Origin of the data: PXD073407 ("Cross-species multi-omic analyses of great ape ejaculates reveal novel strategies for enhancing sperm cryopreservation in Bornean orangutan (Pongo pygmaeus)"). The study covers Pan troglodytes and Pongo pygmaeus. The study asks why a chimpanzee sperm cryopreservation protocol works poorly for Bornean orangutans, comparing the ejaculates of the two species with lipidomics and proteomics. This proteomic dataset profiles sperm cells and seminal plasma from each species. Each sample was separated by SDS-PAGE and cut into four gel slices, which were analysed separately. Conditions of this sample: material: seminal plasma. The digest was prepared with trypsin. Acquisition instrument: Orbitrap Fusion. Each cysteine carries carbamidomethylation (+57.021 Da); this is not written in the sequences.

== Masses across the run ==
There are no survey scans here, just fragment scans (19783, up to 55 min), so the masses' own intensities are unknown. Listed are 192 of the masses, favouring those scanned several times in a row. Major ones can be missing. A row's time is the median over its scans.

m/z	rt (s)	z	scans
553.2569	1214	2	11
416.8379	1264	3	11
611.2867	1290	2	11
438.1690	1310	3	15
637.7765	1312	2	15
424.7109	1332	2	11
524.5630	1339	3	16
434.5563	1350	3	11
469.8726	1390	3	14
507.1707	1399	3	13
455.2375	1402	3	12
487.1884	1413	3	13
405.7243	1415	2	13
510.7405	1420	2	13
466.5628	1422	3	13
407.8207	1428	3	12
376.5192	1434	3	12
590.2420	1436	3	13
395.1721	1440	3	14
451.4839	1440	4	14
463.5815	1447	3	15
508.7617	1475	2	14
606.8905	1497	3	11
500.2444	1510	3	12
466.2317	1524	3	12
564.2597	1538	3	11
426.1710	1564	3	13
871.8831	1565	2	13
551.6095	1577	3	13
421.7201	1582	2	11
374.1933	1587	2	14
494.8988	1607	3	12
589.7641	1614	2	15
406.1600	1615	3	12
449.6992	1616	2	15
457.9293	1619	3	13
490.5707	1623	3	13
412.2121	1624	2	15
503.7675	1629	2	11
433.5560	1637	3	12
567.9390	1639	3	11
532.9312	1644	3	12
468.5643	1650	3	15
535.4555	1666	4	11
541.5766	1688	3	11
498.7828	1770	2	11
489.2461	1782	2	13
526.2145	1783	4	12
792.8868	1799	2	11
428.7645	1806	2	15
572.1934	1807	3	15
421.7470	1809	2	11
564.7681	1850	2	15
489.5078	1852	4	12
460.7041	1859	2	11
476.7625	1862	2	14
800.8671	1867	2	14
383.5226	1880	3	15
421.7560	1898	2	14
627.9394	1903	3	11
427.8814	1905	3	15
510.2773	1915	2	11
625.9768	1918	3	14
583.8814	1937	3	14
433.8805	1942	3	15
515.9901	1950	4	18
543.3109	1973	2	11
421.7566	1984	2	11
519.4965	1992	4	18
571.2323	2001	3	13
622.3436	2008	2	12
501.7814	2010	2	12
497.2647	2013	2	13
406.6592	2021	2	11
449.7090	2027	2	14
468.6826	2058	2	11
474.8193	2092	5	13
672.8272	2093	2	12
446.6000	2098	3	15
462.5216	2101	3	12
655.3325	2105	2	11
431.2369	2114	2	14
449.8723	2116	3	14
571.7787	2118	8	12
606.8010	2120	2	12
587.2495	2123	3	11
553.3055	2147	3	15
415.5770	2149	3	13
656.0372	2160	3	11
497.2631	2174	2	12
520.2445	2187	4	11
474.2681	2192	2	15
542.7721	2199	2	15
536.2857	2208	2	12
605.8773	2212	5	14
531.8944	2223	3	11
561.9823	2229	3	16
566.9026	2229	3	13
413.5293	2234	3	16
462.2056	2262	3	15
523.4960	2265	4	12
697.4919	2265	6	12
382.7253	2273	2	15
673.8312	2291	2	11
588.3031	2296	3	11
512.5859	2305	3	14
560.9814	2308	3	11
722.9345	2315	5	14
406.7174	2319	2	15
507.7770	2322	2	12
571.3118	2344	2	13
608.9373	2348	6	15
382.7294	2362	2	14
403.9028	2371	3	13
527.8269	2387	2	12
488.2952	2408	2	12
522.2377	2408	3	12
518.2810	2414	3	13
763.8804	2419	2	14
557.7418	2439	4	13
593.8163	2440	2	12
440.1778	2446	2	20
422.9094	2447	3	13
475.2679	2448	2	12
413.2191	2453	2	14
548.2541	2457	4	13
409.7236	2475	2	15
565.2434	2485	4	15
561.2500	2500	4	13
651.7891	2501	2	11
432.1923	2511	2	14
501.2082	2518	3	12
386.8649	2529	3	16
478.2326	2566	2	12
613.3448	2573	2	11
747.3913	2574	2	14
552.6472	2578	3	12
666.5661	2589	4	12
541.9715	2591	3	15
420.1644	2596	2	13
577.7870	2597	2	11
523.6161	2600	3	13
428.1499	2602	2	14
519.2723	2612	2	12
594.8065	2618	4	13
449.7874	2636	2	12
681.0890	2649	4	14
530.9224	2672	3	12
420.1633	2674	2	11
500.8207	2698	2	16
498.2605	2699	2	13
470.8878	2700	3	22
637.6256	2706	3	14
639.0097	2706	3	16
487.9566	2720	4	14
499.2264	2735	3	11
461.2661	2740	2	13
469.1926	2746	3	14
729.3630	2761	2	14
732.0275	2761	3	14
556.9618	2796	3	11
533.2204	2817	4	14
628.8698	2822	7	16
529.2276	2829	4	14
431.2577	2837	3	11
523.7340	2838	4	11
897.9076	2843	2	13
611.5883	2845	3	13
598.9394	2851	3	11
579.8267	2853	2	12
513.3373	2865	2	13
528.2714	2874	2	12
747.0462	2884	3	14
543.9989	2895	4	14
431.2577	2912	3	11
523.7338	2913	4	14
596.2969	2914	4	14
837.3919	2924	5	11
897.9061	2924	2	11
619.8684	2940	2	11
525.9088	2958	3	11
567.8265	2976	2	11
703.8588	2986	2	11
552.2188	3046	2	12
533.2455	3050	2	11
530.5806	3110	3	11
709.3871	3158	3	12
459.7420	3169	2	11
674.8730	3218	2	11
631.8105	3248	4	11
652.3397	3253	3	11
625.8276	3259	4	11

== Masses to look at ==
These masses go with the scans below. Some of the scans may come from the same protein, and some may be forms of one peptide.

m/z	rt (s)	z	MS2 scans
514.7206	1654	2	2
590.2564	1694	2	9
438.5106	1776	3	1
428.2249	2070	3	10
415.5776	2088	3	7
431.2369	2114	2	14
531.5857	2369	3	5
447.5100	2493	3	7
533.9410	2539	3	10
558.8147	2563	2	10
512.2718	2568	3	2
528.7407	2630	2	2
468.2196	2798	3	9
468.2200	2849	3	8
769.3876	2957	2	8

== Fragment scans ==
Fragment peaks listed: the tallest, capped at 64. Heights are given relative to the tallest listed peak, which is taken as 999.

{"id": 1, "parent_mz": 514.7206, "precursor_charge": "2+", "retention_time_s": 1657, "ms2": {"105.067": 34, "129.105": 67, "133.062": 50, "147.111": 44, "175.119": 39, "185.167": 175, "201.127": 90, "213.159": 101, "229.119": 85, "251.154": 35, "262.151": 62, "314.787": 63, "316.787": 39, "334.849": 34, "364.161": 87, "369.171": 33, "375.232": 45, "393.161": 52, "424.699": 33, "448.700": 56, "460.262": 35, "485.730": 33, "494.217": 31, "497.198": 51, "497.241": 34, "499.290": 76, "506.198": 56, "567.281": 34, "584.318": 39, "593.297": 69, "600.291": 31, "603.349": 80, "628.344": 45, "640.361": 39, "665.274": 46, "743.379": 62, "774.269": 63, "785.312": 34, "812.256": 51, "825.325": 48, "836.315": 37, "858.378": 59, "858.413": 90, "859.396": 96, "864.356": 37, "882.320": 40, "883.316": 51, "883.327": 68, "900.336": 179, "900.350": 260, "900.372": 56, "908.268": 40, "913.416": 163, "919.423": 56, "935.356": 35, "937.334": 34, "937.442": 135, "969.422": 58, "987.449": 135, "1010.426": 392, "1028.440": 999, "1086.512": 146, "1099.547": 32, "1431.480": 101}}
Fragment assignments: no ion series assigned
Top hit: unassigned

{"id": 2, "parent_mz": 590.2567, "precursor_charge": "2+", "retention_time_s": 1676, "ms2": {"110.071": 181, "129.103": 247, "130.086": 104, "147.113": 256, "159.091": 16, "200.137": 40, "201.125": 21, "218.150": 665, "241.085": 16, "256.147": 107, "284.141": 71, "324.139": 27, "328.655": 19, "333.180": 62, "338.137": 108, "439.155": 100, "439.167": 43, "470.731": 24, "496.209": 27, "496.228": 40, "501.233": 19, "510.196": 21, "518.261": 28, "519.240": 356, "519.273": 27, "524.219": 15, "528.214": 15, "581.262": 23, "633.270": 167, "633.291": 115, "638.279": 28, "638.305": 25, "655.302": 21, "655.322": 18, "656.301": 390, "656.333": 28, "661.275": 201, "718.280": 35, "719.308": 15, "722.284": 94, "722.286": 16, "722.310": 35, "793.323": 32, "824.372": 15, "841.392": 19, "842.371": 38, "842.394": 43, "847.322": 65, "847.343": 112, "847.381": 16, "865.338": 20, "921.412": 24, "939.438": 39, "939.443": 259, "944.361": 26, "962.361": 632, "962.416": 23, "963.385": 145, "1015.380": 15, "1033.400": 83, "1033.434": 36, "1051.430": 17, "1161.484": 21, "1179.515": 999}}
Fragment assignments: y1 (147.11), y2 (218.15), y3 (333.18), y5 2+ (284.14), y8 (842.39), b3 (338.14), b8 (847.34), b9 (962.36), b10 (1033.40), y1-H2O (129.10), y1-NH3 (130.09), y2-H2O (200.14), y2-NH3 (201.13), y8-H2O (824.37), b9-H2O (944.36), b10-H2O (1015.38), p-H2O 2+ (581.26), p (1179.52)
Top hit: YSSTSSFSDAK - strong, 90%

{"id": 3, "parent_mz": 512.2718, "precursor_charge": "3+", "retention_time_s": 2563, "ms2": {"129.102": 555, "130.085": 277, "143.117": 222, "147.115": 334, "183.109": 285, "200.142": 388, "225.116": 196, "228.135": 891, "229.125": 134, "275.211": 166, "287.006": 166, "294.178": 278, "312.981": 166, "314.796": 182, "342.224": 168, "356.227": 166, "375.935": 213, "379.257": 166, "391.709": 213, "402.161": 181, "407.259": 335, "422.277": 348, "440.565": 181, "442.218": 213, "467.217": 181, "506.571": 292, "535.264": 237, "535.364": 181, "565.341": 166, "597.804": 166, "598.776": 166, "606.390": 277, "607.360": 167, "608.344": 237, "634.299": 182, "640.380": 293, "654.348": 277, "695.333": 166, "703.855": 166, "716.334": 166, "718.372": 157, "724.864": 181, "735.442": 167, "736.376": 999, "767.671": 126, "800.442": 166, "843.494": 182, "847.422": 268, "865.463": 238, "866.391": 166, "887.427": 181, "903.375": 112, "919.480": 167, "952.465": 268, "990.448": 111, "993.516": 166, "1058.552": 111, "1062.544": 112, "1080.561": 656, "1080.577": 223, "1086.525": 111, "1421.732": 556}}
Fragment assignments: y1 (147.12), y2 (275.21), y3 (422.28), y4 (535.36), y6 (735.44), y8 (993.52), y9 (1080.56), y10 2+ (597.80), y11 2+ (654.35), y12 (1421.73), b2 (228.14), y1-H2O (129.10), y1-NH3 (130.09), y9-H2O (1062.54), a2 (200.14)
Top hit: INLNSEEEALFKK - very strong, 99%

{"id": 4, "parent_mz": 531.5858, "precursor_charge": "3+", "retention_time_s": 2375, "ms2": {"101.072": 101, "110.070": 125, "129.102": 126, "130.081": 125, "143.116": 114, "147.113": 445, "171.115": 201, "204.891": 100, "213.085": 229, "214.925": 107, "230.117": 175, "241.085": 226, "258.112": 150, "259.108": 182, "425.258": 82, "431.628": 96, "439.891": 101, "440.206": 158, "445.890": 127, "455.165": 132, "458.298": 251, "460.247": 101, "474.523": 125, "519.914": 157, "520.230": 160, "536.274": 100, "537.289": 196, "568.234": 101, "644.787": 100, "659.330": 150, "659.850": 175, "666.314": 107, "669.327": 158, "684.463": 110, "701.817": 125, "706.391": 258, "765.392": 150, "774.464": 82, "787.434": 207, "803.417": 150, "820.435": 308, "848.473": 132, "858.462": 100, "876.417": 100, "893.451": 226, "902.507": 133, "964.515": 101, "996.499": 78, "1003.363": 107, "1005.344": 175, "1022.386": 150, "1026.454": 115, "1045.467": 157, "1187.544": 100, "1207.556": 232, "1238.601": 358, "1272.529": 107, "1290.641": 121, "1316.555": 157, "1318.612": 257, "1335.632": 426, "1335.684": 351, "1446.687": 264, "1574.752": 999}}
Fragment assignments: y1 (147.11), y4 (458.30), y6 (684.46), y11 (1238.60), y12 (1335.63), y12 3+ (445.89), b2 (258.11), b9 (1022.39), y1-H2O (129.10), y12-NH3 (1318.61), y12-H2O 2+ (659.33), y13-H2O (1446.69), b2-NH3 (241.09), b9-NH3 (1005.34), b12-NH3 (1316.56), a1 (101.07), a2 (230.12)
Top hit: QEPGENSEILPTLK with a calcium ion in place of two protons (+37.947 Da); the site is not settled - weak, 40%; else something else - weak, 60%

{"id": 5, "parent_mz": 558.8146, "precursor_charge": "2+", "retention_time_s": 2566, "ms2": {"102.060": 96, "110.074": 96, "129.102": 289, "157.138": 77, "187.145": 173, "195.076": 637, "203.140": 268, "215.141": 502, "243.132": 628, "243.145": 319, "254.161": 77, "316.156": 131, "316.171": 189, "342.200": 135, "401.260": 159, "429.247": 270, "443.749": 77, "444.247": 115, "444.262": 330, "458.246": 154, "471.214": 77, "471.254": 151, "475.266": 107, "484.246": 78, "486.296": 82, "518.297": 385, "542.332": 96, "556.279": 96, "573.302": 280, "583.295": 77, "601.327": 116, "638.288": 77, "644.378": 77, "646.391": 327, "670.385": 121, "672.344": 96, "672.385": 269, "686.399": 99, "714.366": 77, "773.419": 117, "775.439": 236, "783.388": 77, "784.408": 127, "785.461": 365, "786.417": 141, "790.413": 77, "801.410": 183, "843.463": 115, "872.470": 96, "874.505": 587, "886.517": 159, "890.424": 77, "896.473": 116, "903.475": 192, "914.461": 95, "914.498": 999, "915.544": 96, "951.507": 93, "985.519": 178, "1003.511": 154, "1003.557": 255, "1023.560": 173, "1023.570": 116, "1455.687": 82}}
Fragment assignments: y2 (203.14), y5 (518.30), y6 (646.39), y7 (775.44), y8 (874.51), y9 (1003.56), b2 (243.13), b3 (342.20), b4 (471.25), b7 (843.46), b8 (914.50), y8-NH3 2+ (429.25), y9-H2O (985.52), b8-H2O (896.47), a2 (215.14), internal-KPFA (444.26)
Top hit: IEVEKPFAIA - very strong, 99%

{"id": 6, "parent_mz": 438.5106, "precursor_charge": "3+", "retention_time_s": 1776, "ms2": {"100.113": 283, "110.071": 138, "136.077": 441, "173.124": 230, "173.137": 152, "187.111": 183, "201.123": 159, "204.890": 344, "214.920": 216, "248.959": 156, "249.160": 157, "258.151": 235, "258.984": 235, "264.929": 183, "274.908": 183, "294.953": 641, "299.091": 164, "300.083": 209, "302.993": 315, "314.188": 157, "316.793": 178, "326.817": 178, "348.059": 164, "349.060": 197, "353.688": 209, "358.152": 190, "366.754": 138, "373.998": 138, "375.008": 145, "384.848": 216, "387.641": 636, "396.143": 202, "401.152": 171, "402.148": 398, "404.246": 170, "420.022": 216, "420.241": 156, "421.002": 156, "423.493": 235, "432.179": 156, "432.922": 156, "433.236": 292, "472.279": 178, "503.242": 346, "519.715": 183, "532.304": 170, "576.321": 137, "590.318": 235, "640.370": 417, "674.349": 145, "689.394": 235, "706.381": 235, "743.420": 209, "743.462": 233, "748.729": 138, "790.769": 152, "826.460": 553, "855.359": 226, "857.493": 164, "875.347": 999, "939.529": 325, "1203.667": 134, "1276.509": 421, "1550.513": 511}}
Fragment assignments: no ion series assigned
Top hit: no reliable match

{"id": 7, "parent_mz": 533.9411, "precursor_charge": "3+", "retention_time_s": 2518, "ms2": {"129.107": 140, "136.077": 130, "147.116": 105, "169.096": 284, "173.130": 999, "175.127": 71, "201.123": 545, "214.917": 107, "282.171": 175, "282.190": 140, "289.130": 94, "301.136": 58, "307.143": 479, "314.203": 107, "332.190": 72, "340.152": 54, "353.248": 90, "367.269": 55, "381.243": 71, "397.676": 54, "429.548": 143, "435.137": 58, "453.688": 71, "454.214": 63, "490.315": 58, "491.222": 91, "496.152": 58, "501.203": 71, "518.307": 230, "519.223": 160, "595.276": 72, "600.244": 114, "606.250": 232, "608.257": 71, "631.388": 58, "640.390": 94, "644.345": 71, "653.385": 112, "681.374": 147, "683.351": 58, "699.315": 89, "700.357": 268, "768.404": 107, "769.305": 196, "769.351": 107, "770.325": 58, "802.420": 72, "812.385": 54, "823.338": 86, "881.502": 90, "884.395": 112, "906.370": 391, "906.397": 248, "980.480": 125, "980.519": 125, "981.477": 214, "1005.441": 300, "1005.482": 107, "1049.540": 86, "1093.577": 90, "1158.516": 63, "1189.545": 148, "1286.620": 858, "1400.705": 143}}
Fragment assignments: y2 (307.14), y4 (519.22), y5 (606.25), y6 (769.31), y7 (906.37), y7 2+ (453.69), y8 (1005.44), y10 (1189.55), y10 2+ (595.28), y11 (1286.62), y12 2+ (700.36), b2 (201.12), b3 (314.20), y2-H2O (289.13), y4-H2O (501.20), a2 (173.13), internal-PA (169.10), internal-PAIVH (518.31), immonium Y (136.08)
Top hit: SIIPAIVHYSPDCK - very strong, 99%

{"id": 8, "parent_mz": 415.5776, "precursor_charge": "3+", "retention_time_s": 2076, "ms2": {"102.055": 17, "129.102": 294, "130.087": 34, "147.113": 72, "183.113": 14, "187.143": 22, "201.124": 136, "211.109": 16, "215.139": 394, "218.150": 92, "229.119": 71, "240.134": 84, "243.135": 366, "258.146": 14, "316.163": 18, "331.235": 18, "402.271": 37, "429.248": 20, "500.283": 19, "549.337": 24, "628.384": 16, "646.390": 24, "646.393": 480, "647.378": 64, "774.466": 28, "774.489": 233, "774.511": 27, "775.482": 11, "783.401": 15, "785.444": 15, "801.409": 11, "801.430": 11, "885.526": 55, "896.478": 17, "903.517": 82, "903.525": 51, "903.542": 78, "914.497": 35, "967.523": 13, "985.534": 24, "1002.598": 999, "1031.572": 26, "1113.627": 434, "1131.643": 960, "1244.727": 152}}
Relative to scan 5, this peptide measures about 128.10 Da heavier. The peaks in common include scan 5's b2 and b8. Moved by the same mass: that scan's y2 to 331.24 (y3 here), y5 to 646.39 (y6 here), y6 to 774.49 (y7 here), y7 to 903.53 (y8 here), y8 to 1002.60 (y9 here).
Fragment assignments: y1 (147.11), y2 (218.15), y3 (331.24), y4 (402.27), y5 (549.34), y6 (646.39), y7 (774.49), y8 (903.53), y9 (1002.60), y10 (1131.64), b2 (243.14), b8 (914.50), y1-H2O (129.10), y1-NH3 (130.09), y2-NH3 (201.12), y8-H2O (885.53), y10-H2O (1113.63), b8-H2O (896.48), a2 (215.14), p (1244.73), internal-EV-H2O (211.11), internal-EV (229.12), internal-EK-H2O (240.13), internal-EK (258.15), internal-PFAI (429.25), immonium E (102.06)
Top hit: IEVEKPFAIAK - very strong, 99%

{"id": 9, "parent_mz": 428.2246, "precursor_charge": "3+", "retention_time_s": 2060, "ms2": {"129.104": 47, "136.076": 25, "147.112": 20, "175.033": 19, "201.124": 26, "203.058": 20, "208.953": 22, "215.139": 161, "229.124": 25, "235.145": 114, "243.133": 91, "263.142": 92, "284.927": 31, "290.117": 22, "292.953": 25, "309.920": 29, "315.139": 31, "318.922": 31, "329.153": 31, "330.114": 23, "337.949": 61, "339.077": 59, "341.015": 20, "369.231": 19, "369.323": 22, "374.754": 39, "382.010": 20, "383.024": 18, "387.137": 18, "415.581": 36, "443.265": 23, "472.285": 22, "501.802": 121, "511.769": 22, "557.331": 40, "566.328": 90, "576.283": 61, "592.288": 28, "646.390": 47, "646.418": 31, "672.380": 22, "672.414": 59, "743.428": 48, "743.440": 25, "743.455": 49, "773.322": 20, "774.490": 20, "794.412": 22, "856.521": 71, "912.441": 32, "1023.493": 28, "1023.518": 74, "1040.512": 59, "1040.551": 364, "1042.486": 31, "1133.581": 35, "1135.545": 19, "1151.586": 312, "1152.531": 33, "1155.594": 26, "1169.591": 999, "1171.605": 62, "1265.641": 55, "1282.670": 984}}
Relative to scan 8, the neutral mass is about 37.94 Da heavier. The peaks in common include that scan's b2, y1, y6 and y7. Moved by the same mass: scan 8's y9 to 1040.55, y10 to 1169.59.
Fragment assignments: y1 (147.11), y6 (646.39), y7 (774.49), y9 (1040.55), y10 (1169.59), b2 (243.13), y1-H2O (129.10), y2-NH3 (201.12), y9-NH3 (1023.52), y9-H2O 2+ (511.77), y10-H2O (1151.59), y10-H2O 2+ (576.28), a2 (215.14), p (1282.67)
Top hit: IEVEKPFAIAK, carrying a calcium ion in place of two protons (+37.947 Da) at an undetermined site - moderate, 80%; else something else - very weak, 20%

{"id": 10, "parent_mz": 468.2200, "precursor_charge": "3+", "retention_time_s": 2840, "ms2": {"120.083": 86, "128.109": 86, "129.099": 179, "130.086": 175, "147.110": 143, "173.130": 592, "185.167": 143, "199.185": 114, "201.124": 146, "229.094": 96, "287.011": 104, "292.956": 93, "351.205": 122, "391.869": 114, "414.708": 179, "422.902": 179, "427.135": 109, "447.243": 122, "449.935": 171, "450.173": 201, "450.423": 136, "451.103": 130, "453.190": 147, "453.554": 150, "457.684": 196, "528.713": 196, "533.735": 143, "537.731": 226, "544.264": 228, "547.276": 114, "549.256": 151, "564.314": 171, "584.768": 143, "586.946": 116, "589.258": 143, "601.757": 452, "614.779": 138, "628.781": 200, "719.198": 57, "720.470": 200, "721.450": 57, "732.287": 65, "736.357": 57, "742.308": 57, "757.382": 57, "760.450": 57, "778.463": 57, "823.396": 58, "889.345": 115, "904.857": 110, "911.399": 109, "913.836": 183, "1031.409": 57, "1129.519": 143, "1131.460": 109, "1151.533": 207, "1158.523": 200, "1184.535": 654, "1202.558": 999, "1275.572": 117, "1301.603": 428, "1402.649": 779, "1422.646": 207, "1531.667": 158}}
Fragment assignments: no ion series assigned
Top hit: none found

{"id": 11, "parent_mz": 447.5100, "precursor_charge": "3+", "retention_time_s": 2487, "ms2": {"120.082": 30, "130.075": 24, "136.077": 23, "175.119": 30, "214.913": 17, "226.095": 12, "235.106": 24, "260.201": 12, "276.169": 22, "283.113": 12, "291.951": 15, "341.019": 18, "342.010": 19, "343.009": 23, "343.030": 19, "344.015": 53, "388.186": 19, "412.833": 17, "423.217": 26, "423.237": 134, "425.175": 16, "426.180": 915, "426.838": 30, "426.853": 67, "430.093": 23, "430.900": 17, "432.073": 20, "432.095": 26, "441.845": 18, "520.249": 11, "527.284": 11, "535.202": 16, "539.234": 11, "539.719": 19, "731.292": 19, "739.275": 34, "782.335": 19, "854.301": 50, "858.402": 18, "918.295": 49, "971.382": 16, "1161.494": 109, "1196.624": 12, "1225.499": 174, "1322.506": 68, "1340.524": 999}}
Fragment assignments: y1 (175.12), y2 (276.17), y3 (423.24), y9 2+ (539.72), y10 (1225.50), b8 (918.30), y2-NH3 2+ (130.08), y10-CH4SO (1161.49), b8-CH4SO (854.30), a2 (235.11), p-CH4SO 3+ (426.18), p-NH3 3+ (441.85), p (1340.52), immonium F (120.08)
Top hit: DFM(ox)IQGGDFTR + a calcium ion in place of two protons (+37.947 Da) (site open) - strong, 90%

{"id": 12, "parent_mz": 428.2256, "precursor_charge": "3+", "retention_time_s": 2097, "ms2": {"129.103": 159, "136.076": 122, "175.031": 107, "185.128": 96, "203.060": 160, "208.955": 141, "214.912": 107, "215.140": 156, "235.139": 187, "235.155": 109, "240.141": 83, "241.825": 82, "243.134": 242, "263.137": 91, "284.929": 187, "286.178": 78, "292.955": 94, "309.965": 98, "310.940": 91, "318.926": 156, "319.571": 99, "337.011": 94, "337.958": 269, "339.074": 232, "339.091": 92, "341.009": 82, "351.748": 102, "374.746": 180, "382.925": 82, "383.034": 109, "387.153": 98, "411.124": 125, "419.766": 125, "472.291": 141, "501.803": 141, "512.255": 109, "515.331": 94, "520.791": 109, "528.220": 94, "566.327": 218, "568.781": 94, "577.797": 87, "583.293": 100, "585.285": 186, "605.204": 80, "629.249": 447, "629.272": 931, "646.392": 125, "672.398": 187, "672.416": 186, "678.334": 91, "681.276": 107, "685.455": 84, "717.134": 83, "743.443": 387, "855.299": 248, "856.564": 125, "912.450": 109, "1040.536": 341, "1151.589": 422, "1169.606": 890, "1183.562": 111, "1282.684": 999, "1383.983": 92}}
Fragment assignments: no ion series assigned
Top hit: unknown

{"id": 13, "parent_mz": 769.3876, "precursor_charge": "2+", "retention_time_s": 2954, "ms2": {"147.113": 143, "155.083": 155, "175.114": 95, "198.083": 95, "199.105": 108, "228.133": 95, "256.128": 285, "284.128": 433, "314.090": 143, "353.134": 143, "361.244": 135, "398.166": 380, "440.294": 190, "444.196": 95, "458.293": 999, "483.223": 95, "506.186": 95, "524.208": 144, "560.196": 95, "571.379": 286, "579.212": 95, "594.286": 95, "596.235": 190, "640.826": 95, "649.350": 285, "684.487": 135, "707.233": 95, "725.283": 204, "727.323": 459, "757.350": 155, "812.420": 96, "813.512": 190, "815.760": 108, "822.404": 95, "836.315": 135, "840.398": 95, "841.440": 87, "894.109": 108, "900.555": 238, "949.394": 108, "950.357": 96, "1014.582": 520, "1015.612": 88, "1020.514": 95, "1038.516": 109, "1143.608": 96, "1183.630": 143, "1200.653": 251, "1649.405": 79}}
Fragment assignments: y1 (147.11), y3 (361.24), y4 (458.29), y5 (571.38), y7 (813.51), y8 (900.56), y9 (1014.58), y10 (1143.61), y11 (1200.65), y12 2+ (649.35), b5 (524.21), b7 (725.28), y4-H2O (440.29), y11-NH3 (1183.63), b5-H2O (506.19), b8-H2O (836.32), b9-H2O (949.39), b9-NH3 (950.36), internal-PG (155.08), internal-PGEN (398.17)
Top hit: (pyro)-QEPGENSEILPTLK - very strong, 99%

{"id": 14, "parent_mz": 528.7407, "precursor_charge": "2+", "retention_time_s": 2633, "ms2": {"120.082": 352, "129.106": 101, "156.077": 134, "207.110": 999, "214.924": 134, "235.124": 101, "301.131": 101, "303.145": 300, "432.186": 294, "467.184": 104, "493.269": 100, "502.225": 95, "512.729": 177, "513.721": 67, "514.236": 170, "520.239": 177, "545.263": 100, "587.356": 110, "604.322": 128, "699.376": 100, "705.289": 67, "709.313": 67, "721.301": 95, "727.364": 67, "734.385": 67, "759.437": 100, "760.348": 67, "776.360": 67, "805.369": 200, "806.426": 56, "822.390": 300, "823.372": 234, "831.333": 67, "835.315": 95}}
Fragment assignments: y1 (156.08), y2 (303.15), y3 (432.19), y4 (545.26), y6 (822.39), a2 (207.11), p-NH3 2+ (520.24), immonium F (120.08)
Top hit: SFNYIEFH - very strong, 99%

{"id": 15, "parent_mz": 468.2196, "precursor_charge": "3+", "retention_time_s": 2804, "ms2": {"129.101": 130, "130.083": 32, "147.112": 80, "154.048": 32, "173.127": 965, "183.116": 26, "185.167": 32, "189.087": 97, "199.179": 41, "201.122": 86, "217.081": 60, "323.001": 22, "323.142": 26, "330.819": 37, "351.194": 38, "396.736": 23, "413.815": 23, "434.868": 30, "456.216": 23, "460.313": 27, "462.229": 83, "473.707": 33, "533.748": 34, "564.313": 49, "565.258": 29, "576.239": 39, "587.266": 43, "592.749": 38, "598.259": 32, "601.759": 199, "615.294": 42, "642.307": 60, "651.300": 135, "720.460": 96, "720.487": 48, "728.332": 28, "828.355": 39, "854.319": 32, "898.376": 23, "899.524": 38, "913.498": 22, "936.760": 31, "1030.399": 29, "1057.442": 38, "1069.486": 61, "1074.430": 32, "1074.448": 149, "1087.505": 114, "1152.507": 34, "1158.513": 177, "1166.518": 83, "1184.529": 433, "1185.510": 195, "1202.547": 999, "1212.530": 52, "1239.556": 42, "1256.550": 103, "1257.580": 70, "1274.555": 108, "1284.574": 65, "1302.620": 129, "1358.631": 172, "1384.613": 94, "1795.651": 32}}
Fragment assignments: no ion series assigned
Top hit: not identified

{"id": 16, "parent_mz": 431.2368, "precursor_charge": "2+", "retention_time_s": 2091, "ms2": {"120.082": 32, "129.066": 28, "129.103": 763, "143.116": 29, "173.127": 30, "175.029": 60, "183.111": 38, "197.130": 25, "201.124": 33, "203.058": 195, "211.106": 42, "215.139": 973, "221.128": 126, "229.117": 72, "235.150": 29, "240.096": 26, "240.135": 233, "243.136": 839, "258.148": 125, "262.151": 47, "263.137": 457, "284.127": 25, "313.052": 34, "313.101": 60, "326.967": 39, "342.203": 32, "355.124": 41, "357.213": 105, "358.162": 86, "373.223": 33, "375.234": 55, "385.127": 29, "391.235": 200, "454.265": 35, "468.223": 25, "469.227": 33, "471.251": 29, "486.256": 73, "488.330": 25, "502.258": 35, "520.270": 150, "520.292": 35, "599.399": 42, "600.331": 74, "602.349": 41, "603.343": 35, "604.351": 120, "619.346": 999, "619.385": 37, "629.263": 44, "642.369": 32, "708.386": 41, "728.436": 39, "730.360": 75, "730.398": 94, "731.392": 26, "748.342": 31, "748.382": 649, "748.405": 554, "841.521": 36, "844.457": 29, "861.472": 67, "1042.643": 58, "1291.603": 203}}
Compared with scan 5, the neutral mass is about 255.16 Da lighter. The peaks in common include that scan's b2, b3 and b4. Shifted by that mass: scan 5's y5 to 263.14 (y2 here), y6 to 391.24 (y3 here), y7 to 520.27 (y4 here), y8 to 619.35 (y5 here).
Fragment assignments: y2 (263.14), y3 (391.24), y4 (520.27), y5 (619.35), y6 (748.38), b2 (243.14), b3 (342.20), b4 (471.25), y3-H2O (373.22), y4-H2O (502.26), a2 (215.14), p (861.47), internal-EV-CO (201.12), internal-EV-H2O (211.11), internal-EV (229.12), internal-EK-H2O (240.14), internal-EK (258.15), internal-VEK (357.21), internal-EVE (358.16), internal-VEKP (454.27), internal-EVEK (486.26), immonium F (120.08)
Top hit: IEVEKPF - very strong, 98%

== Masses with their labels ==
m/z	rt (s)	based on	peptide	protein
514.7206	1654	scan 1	not assigned	-
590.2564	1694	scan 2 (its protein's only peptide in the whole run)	YSSTSSFSDAK	NOSTRIN (rests on one peptide)
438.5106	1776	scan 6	not assigned	-
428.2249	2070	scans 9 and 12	IEVEKPFAIAK, carrying a calcium ion in place of two protons (+37.947 Da) at an undetermined site (uncertain)	PPIB, if the peptide is right
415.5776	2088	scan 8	IEVEKPFAIAK	PPIB
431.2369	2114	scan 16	IEVEKPF	PPIB
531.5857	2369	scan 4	QEPGENSEILPTLK, carrying a calcium ion in place of two protons (+37.947 Da) at an undetermined site (only a guess)	GPX3, if the peptide is right
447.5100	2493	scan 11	DFM(ox)IQGGDFTR with a calcium ion in place of two protons (+37.947 Da) (unlocalised)	PPIB
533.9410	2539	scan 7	SIIPAIVHYSPDCK	L-lactate dehydrogenase (A0A2J8P4T8)
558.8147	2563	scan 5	IEVEKPFAIA	PPIB
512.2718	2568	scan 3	INLNSEEEALFKK	L-lactate dehydrogenase (A0A2J8P4T8)
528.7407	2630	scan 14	SFNYIEFH	EDDM3B
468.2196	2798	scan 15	not assigned	-
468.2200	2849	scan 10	not assigned	-
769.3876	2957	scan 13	(pyro)-QEPGENSEILPTLK	GPX3

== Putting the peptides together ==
- Scans 3 and 7: 2 peptides of L-lactate dehydrogenase (CK820_G0005636, A0A2J8P4T8). These scans cover residues 119-132 and 306-318 of its 332 residues.
- Scans 5, 8, 11 and 16: 4 peptides of Peptidyl-prolyl cis-trans isomerase (PPIB, A0A6D2WXC6). These scans cover residues 99-109 and 205-215 of its 216 residues. Scan 9 may belong here too.